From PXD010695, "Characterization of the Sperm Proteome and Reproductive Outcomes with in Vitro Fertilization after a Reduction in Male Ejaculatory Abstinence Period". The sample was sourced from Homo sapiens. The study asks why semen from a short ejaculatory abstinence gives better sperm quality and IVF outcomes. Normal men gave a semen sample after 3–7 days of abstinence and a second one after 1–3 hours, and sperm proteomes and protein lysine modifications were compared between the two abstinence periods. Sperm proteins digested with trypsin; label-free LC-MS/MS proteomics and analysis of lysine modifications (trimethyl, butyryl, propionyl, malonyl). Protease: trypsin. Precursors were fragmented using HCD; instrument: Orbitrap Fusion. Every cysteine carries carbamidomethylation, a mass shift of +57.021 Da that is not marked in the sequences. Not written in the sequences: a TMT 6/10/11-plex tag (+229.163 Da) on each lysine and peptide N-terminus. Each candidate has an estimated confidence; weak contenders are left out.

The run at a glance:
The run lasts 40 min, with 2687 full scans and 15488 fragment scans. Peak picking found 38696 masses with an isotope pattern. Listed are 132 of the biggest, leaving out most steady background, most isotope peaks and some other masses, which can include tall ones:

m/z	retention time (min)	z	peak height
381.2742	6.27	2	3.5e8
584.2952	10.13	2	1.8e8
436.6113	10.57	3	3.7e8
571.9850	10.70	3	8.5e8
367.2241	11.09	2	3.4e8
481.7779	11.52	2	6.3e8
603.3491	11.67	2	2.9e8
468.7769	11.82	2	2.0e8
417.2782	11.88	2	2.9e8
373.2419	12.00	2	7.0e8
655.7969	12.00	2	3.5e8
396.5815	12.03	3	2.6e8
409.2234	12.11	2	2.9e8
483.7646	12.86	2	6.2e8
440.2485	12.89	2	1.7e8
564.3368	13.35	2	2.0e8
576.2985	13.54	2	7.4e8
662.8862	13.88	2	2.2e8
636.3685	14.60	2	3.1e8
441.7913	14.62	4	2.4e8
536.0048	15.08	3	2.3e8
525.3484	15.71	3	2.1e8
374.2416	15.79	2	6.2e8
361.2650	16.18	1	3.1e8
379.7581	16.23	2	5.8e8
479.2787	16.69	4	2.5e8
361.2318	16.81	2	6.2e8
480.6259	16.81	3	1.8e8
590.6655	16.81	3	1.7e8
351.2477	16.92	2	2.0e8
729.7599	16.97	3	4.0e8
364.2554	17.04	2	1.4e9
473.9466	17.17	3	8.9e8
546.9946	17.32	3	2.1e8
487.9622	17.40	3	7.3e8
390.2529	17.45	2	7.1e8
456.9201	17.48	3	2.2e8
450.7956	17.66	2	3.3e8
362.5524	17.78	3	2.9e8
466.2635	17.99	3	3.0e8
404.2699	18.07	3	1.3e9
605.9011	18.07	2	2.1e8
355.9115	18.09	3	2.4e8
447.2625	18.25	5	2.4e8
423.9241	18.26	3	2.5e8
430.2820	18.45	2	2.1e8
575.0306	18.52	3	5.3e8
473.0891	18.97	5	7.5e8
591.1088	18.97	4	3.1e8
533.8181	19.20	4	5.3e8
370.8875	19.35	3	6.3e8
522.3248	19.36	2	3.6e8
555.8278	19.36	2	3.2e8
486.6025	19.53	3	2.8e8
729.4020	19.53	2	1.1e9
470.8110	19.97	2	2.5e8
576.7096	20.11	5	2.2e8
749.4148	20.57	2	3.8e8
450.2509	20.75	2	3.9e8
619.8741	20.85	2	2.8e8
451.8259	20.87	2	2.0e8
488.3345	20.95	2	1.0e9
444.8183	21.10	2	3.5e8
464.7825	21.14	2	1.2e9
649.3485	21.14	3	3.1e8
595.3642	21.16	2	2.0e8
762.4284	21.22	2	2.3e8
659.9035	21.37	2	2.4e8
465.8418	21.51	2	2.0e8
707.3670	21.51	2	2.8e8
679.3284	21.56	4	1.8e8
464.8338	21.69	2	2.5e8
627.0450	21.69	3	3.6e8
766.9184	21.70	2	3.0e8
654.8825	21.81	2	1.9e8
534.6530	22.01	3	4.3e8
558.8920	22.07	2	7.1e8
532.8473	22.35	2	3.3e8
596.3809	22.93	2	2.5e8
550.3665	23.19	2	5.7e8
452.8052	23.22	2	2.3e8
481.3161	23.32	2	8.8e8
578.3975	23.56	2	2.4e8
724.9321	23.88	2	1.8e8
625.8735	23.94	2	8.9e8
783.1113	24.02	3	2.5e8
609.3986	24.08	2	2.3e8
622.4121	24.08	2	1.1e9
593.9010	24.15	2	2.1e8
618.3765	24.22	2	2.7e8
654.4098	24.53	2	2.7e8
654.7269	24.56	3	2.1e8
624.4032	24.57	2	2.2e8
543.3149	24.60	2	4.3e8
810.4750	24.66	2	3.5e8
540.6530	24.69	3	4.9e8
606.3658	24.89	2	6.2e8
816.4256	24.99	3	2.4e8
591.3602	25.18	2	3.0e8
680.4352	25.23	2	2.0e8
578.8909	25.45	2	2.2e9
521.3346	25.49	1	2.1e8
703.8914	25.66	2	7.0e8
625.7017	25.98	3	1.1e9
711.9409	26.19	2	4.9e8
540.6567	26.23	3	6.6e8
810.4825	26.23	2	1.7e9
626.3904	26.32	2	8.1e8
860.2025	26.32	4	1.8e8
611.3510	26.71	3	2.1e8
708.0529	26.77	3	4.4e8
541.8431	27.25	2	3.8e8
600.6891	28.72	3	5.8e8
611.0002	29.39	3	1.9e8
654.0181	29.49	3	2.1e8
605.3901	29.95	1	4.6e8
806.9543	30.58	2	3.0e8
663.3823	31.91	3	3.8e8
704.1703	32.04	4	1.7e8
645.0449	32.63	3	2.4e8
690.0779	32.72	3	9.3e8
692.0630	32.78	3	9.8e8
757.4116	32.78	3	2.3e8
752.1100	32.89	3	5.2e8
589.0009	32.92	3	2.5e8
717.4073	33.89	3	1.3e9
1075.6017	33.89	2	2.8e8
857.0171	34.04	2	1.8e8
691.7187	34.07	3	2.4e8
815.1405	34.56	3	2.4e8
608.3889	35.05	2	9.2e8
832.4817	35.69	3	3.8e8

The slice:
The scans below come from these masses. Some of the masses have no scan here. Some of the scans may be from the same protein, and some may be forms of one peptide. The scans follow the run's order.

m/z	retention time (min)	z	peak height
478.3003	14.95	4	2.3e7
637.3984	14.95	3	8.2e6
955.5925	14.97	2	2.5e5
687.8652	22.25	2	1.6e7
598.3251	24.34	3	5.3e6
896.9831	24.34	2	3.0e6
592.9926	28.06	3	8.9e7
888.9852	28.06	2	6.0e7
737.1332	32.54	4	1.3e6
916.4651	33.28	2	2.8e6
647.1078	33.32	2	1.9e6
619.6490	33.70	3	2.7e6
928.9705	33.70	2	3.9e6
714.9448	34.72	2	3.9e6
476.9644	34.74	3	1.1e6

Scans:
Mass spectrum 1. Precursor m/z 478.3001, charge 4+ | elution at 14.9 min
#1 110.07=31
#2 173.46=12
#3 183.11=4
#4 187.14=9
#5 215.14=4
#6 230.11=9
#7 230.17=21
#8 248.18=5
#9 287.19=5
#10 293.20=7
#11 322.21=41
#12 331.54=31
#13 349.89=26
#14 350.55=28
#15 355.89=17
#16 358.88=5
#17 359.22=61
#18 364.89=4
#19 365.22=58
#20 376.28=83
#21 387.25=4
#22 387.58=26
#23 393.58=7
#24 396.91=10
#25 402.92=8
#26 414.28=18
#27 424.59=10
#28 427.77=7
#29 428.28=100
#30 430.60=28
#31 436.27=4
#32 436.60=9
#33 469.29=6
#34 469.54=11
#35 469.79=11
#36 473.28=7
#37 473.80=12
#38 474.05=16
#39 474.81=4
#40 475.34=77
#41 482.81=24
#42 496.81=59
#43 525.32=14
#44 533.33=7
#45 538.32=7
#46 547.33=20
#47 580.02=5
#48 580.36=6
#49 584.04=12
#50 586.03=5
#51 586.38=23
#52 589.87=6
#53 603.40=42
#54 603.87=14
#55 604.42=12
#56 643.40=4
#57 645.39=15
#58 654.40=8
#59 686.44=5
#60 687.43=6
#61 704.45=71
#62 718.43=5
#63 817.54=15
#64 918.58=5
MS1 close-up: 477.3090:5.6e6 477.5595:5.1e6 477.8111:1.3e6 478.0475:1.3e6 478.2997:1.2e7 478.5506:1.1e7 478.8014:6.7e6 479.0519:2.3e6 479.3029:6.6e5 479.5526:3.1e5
Annotated peaks: y1 +K = 376.28, y2 +V = 475.34, y3 +Q = 603.40, y4 +T = 704.45, y5 +L = 817.54, y6 +T = 918.58, b1 +G = 287.19, b4 2+ +PNK = 428.28, b5 2+ +H = 496.81, b5 3+ = 331.54, b6 2+ +T = 547.33, b6 3+ = 365.22, b7 2+ +L = 603.87, b7 3+ = 402.92, b8 2+ +T = 654.40, b8 3+ = 436.60, b9 2+ +Q = 718.43, y3-NH3 = 586.38, y4-H2O = 686.44, y4-NH3 = 687.43, b6-H2O 2+ = 538.32, b8-H2O 2+ = 645.39, p-H2O 4+ = 473.80, p-NH3 4+ = 474.05, internal TL-CO = 187.14, internal TL = 215.14, internal TQ = 230.11, immonium H = 110.07, cleaved tag = 230.17
Match: GPNKHTLTQVK
Assignment confidence: confident

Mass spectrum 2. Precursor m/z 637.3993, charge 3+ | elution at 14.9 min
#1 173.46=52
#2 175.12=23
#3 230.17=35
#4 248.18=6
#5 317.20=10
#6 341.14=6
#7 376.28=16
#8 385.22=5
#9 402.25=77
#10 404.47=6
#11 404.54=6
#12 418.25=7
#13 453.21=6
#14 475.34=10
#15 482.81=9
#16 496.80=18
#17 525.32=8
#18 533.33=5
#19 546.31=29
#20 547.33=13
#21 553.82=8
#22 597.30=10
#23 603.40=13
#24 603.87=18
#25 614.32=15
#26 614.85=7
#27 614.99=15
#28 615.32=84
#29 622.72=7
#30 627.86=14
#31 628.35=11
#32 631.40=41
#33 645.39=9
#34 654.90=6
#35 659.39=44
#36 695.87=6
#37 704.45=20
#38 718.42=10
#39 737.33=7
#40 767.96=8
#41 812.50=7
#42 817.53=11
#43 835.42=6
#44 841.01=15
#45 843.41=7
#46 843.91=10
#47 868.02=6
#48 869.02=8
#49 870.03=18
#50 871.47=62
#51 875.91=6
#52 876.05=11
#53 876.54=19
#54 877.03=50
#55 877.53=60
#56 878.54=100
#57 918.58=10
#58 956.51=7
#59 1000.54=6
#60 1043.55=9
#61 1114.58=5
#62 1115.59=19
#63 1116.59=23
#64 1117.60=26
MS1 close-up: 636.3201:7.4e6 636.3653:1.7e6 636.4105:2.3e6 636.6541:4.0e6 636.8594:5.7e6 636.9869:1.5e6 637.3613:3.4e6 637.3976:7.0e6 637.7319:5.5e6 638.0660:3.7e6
Same neutral mass as scan 1, in a different charge state and at about the same time. Recurring here: scan 1's b7 2+, b9 2+, y1, y2, y3, y4, y5 and y6.
Annotated peaks: y1 +K = 376.28, y2 +V = 475.34, y3 +Q = 603.40, y4 +T = 704.45, y5 +L = 817.53, y6 +T = 918.58, y10 2+ = 812.50, b5 2+ = 496.80, b6 2+ +T = 547.33, b7 2+ +L = 603.87, b9 2+ +TQ = 718.42, b10 2+ +V = 767.96, b8-H2O 2+ = 645.39, p-H2O 3+ = 631.40, cleaved tag = 230.17
Match: GPNKHTLTQVK
Assignment confidence: confident

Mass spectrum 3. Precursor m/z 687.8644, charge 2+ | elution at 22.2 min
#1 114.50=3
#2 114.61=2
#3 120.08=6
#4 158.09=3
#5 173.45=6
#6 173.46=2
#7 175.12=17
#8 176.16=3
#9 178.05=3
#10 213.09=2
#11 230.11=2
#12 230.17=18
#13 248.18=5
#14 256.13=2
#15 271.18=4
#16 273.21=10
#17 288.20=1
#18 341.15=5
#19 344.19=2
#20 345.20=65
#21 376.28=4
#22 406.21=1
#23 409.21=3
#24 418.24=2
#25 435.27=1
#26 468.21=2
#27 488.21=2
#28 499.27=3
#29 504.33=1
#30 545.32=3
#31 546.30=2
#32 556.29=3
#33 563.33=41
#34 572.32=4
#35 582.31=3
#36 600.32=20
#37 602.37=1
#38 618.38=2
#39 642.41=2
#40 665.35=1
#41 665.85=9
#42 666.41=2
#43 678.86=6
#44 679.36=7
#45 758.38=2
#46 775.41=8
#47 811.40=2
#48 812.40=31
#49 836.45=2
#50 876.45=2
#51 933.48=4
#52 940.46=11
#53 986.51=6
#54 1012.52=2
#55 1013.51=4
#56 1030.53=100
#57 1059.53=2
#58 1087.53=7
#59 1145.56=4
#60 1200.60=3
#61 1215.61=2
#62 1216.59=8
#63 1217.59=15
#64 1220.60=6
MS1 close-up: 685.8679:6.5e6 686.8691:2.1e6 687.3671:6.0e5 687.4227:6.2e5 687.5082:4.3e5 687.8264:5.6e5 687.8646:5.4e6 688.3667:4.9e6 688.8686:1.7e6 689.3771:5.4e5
Annotated peaks: y1 +R = 175.12, y2 +L = 288.20, y3 +F = 435.27, y4 +Q = 563.33, y6 +PD = 775.41, y7 +T = 876.45, y8 +G = 933.48, y9 +P = 1030.53, b1 +D = 345.20, b3 +PG = 499.27, b4 +T = 600.32, b6 +PD = 812.40, b7 +Q = 940.46, b8 +F = 1087.53, b9 +L = 1200.60, y1-NH3 = 158.09, y2-NH3 = 271.18, y3-NH3 = 418.24, y4-H2O = 545.32, y4-NH3 = 546.30, y6-NH3 = 758.38, y9-H2O = 1012.52, y9-NH3 = 1013.51, b4-H2O = 582.31, a4 = 572.32, a8 = 1059.53, p-H2O 2+ = 678.86, p-NH3 2+ = 679.36, internal PD = 213.09, internal PGT = 256.13, internal PDQ = 341.15, internal PGTPD = 468.21, internal PDQF = 488.21, immonium F = 120.08, cleaved tag = 230.17
Match: DPGTPDQFLR
Assignment confidence: confident

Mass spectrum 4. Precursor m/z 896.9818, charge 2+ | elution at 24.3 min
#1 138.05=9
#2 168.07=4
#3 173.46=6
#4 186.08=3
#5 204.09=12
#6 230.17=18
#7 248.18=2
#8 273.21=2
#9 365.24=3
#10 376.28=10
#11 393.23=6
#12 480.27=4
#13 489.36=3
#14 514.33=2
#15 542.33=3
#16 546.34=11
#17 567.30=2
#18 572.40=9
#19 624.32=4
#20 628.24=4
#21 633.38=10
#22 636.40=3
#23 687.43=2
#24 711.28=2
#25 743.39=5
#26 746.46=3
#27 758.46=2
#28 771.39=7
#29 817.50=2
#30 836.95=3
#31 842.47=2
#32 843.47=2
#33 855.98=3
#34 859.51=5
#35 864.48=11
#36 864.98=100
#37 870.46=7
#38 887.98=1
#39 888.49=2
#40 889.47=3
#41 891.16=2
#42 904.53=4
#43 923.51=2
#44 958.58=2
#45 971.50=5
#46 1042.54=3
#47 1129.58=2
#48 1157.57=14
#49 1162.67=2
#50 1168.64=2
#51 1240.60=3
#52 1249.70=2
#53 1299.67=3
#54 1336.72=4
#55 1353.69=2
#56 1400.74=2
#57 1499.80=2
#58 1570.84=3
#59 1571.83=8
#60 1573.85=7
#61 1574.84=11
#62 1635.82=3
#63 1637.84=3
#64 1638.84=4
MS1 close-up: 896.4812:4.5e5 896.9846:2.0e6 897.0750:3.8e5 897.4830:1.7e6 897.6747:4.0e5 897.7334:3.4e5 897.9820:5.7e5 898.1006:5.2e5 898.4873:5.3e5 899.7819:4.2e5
Annotated peaks: y1 +K = 376.28, y2 +I = 489.36, y3 +M[Oxidation] = 636.40, y6 +TAD = 923.51, y11 = 1400.74, b1 +Y = 393.23, b2 +S = 480.27, b3 +S = 567.30, b4 +G = 624.32, b5 +F = 771.39, b6 +V = 870.46, b7 +T = 971.50, b8 +A = 1042.54, b9 +D = 1157.57, y3-CH4SO = 572.40, y4-CH4SO = 687.43, y5-CH4SO = 758.46, y6-CH4SO = 859.51, y7-CH4SO = 958.58, y9-CH4SO = 1162.67, y10-CH4SO = 1249.70, y11-CH4SO = 1336.72, b10-CH4SO = 1240.60, b11-CH4SO = 1353.69, a1 = 365.24, a5 = 743.39, a6 = 842.47, a9 = 1129.58, p-CH4SO 2+ = 864.98, p-H2O 2+ = 887.98, cleaved tag = 230.17, a6 isotope = 843.47, p-H2O 2+ isotope = 888.49
Match: YSSGFVTADM[Oxidation]IK
Assignment confidence: confident

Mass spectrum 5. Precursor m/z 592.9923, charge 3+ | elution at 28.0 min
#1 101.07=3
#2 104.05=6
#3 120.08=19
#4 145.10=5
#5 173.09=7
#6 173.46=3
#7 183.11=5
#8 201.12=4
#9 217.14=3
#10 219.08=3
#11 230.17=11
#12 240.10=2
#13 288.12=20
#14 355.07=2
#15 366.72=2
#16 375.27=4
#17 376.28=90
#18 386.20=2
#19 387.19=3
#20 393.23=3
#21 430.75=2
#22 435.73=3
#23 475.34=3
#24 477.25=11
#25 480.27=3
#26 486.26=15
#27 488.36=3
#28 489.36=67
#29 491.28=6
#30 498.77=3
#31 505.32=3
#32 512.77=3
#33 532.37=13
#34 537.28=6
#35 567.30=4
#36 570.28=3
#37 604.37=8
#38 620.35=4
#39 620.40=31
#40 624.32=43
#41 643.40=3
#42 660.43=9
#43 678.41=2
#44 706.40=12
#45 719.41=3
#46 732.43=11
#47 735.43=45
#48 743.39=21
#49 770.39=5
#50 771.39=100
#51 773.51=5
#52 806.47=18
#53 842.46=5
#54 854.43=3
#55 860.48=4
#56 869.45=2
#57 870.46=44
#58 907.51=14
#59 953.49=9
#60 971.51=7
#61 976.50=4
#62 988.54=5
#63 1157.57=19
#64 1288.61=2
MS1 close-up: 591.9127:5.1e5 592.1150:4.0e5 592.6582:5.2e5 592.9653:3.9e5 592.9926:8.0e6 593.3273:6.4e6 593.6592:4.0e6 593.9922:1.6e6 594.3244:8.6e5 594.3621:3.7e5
Relative to scan 4, the neutral mass is about 15.99 Da lighter. The peaks in common include scan 4's b3, b4, b5, b6, b7, b9, y1 and y2. Moved by the same mass: scan 4's y3 to 620.40, y6 to 907.51.
Annotated peaks: y1 +K = 376.28, y2 +I = 489.36, y3 +M = 620.40, y4 +D = 735.43, y5 +A = 806.47, y6 +T = 907.51, b1 +Y = 393.23, b2 +S = 480.27, b3 +S = 567.30, b4 +G = 624.32, b5 +F = 771.39, b6 +V = 870.46, b7 +T = 971.51, b9 +AD = 1157.57, b10 +M = 1288.61, b7-H2O = 953.49, a5 = 743.39, a6 = 842.46, internal TA-CO = 145.10, internal TA = 173.09, internal VT-H2O = 183.11, internal VT = 201.12, internal TAD = 288.12, internal VTAD = 387.19, immonium M = 104.05, immonium F = 120.08, cleaved tag = 230.17
Match: YSSGFVTADMIK
Assignment confidence: confident
Likely interfering peptide: EFSLPPCVDEK (3+, m/z 593.65): y2 = 505.32, y3 = 620.35, b4 = 706.40, y4 = 719.41, y6 = 976.50

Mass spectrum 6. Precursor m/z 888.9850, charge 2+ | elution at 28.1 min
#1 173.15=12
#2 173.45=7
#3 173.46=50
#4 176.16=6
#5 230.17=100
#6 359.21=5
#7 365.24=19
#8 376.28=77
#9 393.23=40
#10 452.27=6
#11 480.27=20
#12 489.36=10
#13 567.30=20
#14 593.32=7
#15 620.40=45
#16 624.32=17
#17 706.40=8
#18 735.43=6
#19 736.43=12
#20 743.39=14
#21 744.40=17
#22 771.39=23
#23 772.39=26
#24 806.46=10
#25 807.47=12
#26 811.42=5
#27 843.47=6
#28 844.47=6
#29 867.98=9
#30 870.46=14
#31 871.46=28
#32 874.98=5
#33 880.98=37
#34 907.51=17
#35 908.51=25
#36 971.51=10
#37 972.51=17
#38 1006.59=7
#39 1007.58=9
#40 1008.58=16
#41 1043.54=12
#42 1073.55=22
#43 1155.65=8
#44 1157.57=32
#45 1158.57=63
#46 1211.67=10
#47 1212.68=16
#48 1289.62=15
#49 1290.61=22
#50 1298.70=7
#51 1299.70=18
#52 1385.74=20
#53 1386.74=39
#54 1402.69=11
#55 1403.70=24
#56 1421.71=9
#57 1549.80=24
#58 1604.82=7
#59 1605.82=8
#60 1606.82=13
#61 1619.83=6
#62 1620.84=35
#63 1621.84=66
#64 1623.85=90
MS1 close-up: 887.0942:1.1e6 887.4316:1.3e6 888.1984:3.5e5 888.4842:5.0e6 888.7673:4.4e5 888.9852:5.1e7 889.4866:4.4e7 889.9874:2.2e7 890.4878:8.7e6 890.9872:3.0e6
Same neutral mass as scan 5, in a different charge state and at about the same time. The peaks in common include that scan's b7, b9, y1, y2, y3, y4, y5 and y6.
Annotated peaks: y1 +K = 376.28, y2 +I = 489.36, y3 +M = 620.40, y4 +D = 735.43, y5 +A = 806.46, y6 +T = 907.51, y7 +V = 1006.59, b1 +Y = 393.23, b2 +S = 480.27, b3 +S = 567.30, b4 +G = 624.32, b5 +F = 771.39, b6 +V = 870.46, b7 +T = 971.51, b9 +AD = 1157.57, a1 = 365.24, a2 = 452.27, a5 = 743.39, cleaved tag = 230.17
Match: YSSGFVTADMIK
Assignment confidence: confident

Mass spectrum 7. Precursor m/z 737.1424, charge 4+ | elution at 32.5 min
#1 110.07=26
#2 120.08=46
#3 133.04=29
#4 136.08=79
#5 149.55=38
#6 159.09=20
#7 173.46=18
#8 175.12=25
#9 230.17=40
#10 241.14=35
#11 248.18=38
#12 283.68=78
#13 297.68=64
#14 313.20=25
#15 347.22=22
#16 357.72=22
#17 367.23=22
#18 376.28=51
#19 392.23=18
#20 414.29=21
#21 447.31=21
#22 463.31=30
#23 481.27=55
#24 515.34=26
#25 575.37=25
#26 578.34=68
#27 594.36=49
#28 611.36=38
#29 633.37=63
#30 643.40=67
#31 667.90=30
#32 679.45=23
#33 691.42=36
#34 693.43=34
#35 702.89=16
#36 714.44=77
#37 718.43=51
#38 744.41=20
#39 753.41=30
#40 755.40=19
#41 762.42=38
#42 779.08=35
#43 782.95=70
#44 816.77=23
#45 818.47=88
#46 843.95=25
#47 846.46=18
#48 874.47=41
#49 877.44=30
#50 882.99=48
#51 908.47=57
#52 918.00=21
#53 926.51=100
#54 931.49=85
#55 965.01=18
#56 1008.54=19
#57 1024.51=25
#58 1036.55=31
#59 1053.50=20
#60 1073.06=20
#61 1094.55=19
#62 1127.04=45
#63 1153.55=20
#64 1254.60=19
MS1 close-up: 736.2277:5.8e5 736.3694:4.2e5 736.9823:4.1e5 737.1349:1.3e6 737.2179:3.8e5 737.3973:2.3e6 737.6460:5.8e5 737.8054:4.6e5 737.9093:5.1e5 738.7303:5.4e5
Annotated peaks: y1 +R = 175.12, y3 +FK = 679.45, y8 2+ = 611.36, y9 2+ +L = 667.90, y10 2+ +T = 718.43, y11 2+ +E = 782.95, y12 2+ +A = 818.47, y13 2+ +E = 882.99, y14 2+ +S = 926.51, y16 2+ +GY = 1036.55, b2 +AL = 414.29, b3 +T = 515.34, b4 +Q = 643.40, b5 +A = 714.44, b6 +C = 874.47, b7 +G = 931.49, b8 +Y = 1094.55, y14-NH3 2+ = 918.00, immonium F = 120.08, immonium C(cam) = 133.04, immonium Y = 136.08, cleaved tag = 230.17
Match: ALTQACGYSEAETLTNVLDFKR
Assignment confidence: confident

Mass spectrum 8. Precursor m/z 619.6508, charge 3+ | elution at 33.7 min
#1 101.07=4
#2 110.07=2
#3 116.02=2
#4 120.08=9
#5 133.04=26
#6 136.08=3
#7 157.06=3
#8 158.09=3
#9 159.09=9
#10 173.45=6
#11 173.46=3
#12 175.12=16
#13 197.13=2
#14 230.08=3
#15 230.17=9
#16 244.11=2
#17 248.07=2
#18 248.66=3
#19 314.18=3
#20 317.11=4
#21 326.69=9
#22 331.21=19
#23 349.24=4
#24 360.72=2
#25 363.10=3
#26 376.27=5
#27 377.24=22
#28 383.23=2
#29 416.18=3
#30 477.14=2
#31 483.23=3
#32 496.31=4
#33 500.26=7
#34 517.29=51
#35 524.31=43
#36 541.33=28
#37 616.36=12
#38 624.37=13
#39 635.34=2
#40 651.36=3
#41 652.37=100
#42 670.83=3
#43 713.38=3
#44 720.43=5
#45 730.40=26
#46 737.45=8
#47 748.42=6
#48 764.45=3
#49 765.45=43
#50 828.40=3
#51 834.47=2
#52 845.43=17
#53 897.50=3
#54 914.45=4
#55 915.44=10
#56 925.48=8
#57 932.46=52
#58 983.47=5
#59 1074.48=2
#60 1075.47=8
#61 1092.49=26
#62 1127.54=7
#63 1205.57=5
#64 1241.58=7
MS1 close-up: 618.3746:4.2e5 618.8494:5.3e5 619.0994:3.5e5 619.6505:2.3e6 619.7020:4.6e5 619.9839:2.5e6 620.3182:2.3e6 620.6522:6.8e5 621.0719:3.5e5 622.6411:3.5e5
Annotated peaks: y1 +R = 175.12, y3 +GV = 331.21, y4 +W = 517.29, y5 +V = 616.36, y6 +N = 730.40, y7 +D = 845.43, y8 +S = 932.46, y9 +C = 1092.49, y10 +L = 1205.57, b1 +F = 377.24, b2 +F = 524.31, b3 +Q = 652.37, b4 +L = 765.45, b5 +C = 925.48, b7 +SD = 1127.54, b8 +N = 1241.58, y1-NH3 = 158.09, y3-NH3 = 314.18, y4-NH3 = 500.26, y6-NH3 = 713.38, y7-NH3 = 828.40, y8-H2O = 914.45, y8-NH3 = 915.44, y9-H2O = 1074.48, y9-NH3 = 1075.47, b3-NH3 = 635.34, b4-NH3 = 748.42, a1 = 349.24, a2 = 496.31, a3 = 624.37, a4 = 737.45, internal DN = 230.08, internal WG = 244.11, internal CS = 248.07, internal SDN = 317.11, internal CSD = 363.10, internal SDNV = 416.18, internal CSDN = 477.14, immonium Q = 101.07, immonium F = 120.08, immonium C(cam) = 133.04, immonium W = 159.09, cleaved tag = 230.17
Match: FFQLCSDNVWGVR
Assignment confidence: confident

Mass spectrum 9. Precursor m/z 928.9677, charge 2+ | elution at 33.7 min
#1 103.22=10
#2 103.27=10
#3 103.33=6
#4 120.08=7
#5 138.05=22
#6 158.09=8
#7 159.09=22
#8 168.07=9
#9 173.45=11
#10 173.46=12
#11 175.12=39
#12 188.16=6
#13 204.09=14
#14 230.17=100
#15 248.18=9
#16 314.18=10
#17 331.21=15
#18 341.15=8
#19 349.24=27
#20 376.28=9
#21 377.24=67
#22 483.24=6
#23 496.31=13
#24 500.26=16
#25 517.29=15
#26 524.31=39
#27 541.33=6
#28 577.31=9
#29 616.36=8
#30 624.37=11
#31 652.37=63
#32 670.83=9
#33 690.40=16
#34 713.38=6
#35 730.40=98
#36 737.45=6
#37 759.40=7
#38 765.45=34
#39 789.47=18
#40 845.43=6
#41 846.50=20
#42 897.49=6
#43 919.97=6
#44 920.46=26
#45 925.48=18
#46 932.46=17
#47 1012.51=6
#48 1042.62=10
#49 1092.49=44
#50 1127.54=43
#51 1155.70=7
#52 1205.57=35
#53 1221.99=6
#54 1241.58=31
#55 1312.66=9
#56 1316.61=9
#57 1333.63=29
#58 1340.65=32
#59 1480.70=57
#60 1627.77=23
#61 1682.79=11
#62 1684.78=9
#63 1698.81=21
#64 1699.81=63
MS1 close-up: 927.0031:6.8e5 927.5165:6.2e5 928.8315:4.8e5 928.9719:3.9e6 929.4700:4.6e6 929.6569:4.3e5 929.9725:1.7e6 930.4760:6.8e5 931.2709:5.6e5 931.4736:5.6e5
Same neutral mass as scan 8, in a different charge state and at about the same time. Shared peaks include scan 8's y3, y4, y5, y6, y7, y8, y9 and y10.
Annotated peaks: y1 +R = 175.12, y3 +GV = 331.21, y4 +W = 517.29, y5 +V = 616.36, y6 +N = 730.40, y7 +D = 845.43, y8 +S = 932.46, y9 +C = 1092.49, y10 +L = 1205.57, y11 +Q = 1333.63, y12 +F = 1480.70, b1 +F = 377.24, b2 +F = 524.31, b3 +Q = 652.37, b4 +L = 765.45, b5 +C = 925.48, b6 +S = 1012.51, b7 +D = 1127.54, b8 +N = 1241.58, b9 +V = 1340.65, y1-NH3 = 158.09, y3-NH3 = 314.18, y4-NH3 = 500.26, y6-NH3 = 713.38, y11-NH3 = 1316.61, a1 = 349.24, a2 = 496.31, a3 = 624.37, a4 = 737.45, a5 = 897.49, a9 = 1312.66, p-H2O 2+ = 919.97, p-NH3 2+ = 920.46, immonium F = 120.08, immonium W = 159.09, cleaved tag = 230.17
Match: FFQLCSDNVWGVR
Assignment confidence: confident

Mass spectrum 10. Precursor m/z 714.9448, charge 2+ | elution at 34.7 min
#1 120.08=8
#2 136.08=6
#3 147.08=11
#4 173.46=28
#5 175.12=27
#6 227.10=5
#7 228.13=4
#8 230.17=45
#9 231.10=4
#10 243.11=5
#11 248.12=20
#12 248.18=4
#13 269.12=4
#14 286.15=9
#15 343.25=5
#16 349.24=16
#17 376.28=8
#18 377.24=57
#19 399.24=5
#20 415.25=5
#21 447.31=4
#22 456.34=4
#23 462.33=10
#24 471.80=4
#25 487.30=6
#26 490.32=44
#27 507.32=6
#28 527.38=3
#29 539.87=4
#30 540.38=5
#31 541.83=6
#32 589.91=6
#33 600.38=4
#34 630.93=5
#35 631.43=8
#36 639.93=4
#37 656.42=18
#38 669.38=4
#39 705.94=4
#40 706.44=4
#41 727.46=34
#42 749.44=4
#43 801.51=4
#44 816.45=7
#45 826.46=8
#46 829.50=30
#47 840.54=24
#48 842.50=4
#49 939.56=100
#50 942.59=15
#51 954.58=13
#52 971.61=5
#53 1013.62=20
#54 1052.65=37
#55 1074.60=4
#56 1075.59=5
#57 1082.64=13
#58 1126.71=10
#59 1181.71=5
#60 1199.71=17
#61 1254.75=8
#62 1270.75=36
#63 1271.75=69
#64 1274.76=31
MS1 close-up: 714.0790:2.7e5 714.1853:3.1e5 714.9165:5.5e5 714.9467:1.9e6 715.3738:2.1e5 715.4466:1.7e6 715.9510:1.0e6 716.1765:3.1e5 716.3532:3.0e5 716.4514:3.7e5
Annotated peaks: y1 +R = 175.12, y4 +ALQ = 487.30, y5 +L = 600.38, y7 +EI = 842.50, y8 +P = 939.56, y9 +L = 1052.65, b1 +F = 377.24, b2 +L = 490.32, b5 +PEI = 829.50, b6 +L = 942.59, b7 +A = 1013.62, b8 +L = 1126.71, y2-NH3 = 286.15, y3-NH3 = 399.24, a1 = 349.24, a2 = 462.33, a5 = 801.51, p-H2O 2+ = 705.94, p-NH3 2+ = 706.44, internal PE = 227.10, immonium F = 120.08, cleaved tag = 230.17
Match: FLPEILALQR
Assignment confidence: confident

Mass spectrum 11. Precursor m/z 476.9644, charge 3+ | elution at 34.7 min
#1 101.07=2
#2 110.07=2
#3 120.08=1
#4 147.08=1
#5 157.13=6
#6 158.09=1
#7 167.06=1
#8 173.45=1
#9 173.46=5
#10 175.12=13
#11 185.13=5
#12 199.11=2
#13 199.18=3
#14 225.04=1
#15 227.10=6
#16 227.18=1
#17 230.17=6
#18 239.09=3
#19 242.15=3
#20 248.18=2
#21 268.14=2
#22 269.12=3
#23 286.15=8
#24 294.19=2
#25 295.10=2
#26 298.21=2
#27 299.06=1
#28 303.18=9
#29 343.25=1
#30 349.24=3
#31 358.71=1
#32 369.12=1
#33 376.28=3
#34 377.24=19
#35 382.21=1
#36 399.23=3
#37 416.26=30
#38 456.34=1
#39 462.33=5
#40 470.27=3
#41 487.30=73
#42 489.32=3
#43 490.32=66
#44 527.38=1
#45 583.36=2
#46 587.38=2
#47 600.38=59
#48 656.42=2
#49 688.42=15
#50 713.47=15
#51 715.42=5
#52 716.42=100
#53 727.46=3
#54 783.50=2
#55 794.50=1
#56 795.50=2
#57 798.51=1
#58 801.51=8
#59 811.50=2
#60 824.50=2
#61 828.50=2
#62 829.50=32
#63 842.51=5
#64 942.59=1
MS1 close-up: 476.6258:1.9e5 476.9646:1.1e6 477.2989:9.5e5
Same neutral mass as scan 10, in a different charge state and at about the same time. Shared peaks include scan 10's b1, b2, b5, b6, y1, y4, y5 and y7.
Annotated peaks: y1 +R = 175.12, y2 +Q = 303.18, y3 +L = 416.26, y4 +A = 487.30, y5 +L = 600.38, y6 +I = 713.47, y7 +E = 842.51, b1 +F = 377.24, b2 +L = 490.32, b3 +P = 587.38, b4 +E = 716.42, b5 +I = 829.50, b6 +L = 942.59, y1-NH3 = 158.09, y2-NH3 = 286.15, y3-NH3 = 399.23, y4-NH3 = 470.27, y5-NH3 = 583.36, y7-H2O = 824.50, b5-H2O = 811.50, a1 = 349.24, a2 = 462.33, a4 = 688.42, a5 = 801.51, internal LA-CO = 157.13, internal LA = 185.13, internal PE-CO = 199.11, internal IL-CO = 199.18, internal PE = 227.10, internal IL = 227.18, internal LQ = 242.15, internal ILA = 298.21, immonium Q = 101.07, immonium F = 120.08, cleaved tag = 230.17
Match: FLPEILALQR
Assignment confidence: confident

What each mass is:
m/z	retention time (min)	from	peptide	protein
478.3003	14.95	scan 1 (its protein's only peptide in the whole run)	GPNKHTLTQVK	CCT6B (rests on one peptide)
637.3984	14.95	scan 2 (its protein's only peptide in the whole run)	GPNKHTLTQVK	CCT6B (rests on one peptide)
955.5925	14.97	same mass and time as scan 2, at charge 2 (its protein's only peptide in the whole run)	GPNKHTLTQVK	CCT6B (rests on one peptide)
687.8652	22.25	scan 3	DPGTPDQFLR	SULT2B1
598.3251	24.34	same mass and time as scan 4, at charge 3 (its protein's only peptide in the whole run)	YSSGFVTADM[Oxidation]IK	CYB5R2 (rests on one peptide)
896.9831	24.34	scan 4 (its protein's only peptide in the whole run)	YSSGFVTADM[Oxidation]IK	CYB5R2 (rests on one peptide)
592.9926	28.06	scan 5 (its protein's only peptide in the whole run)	YSSGFVTADMIK	CYB5R2 (rests on one peptide)
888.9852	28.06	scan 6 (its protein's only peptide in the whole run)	YSSGFVTADMIK	CYB5R2 (rests on one peptide)
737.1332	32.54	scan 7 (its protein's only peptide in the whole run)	ALTQACGYSEAETLTNVLDFKR	DIP2A (rests on one peptide)
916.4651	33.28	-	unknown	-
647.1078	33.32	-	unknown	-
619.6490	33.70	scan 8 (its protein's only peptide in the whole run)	FFQLCSDNVWGVR	PPP4R1 (rests on one peptide)
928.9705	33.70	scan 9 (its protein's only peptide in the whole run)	FFQLCSDNVWGVR	PPP4R1 (rests on one peptide)
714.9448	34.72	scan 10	FLPEILALQR	RNF213
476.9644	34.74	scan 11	FLPEILALQR	RNF213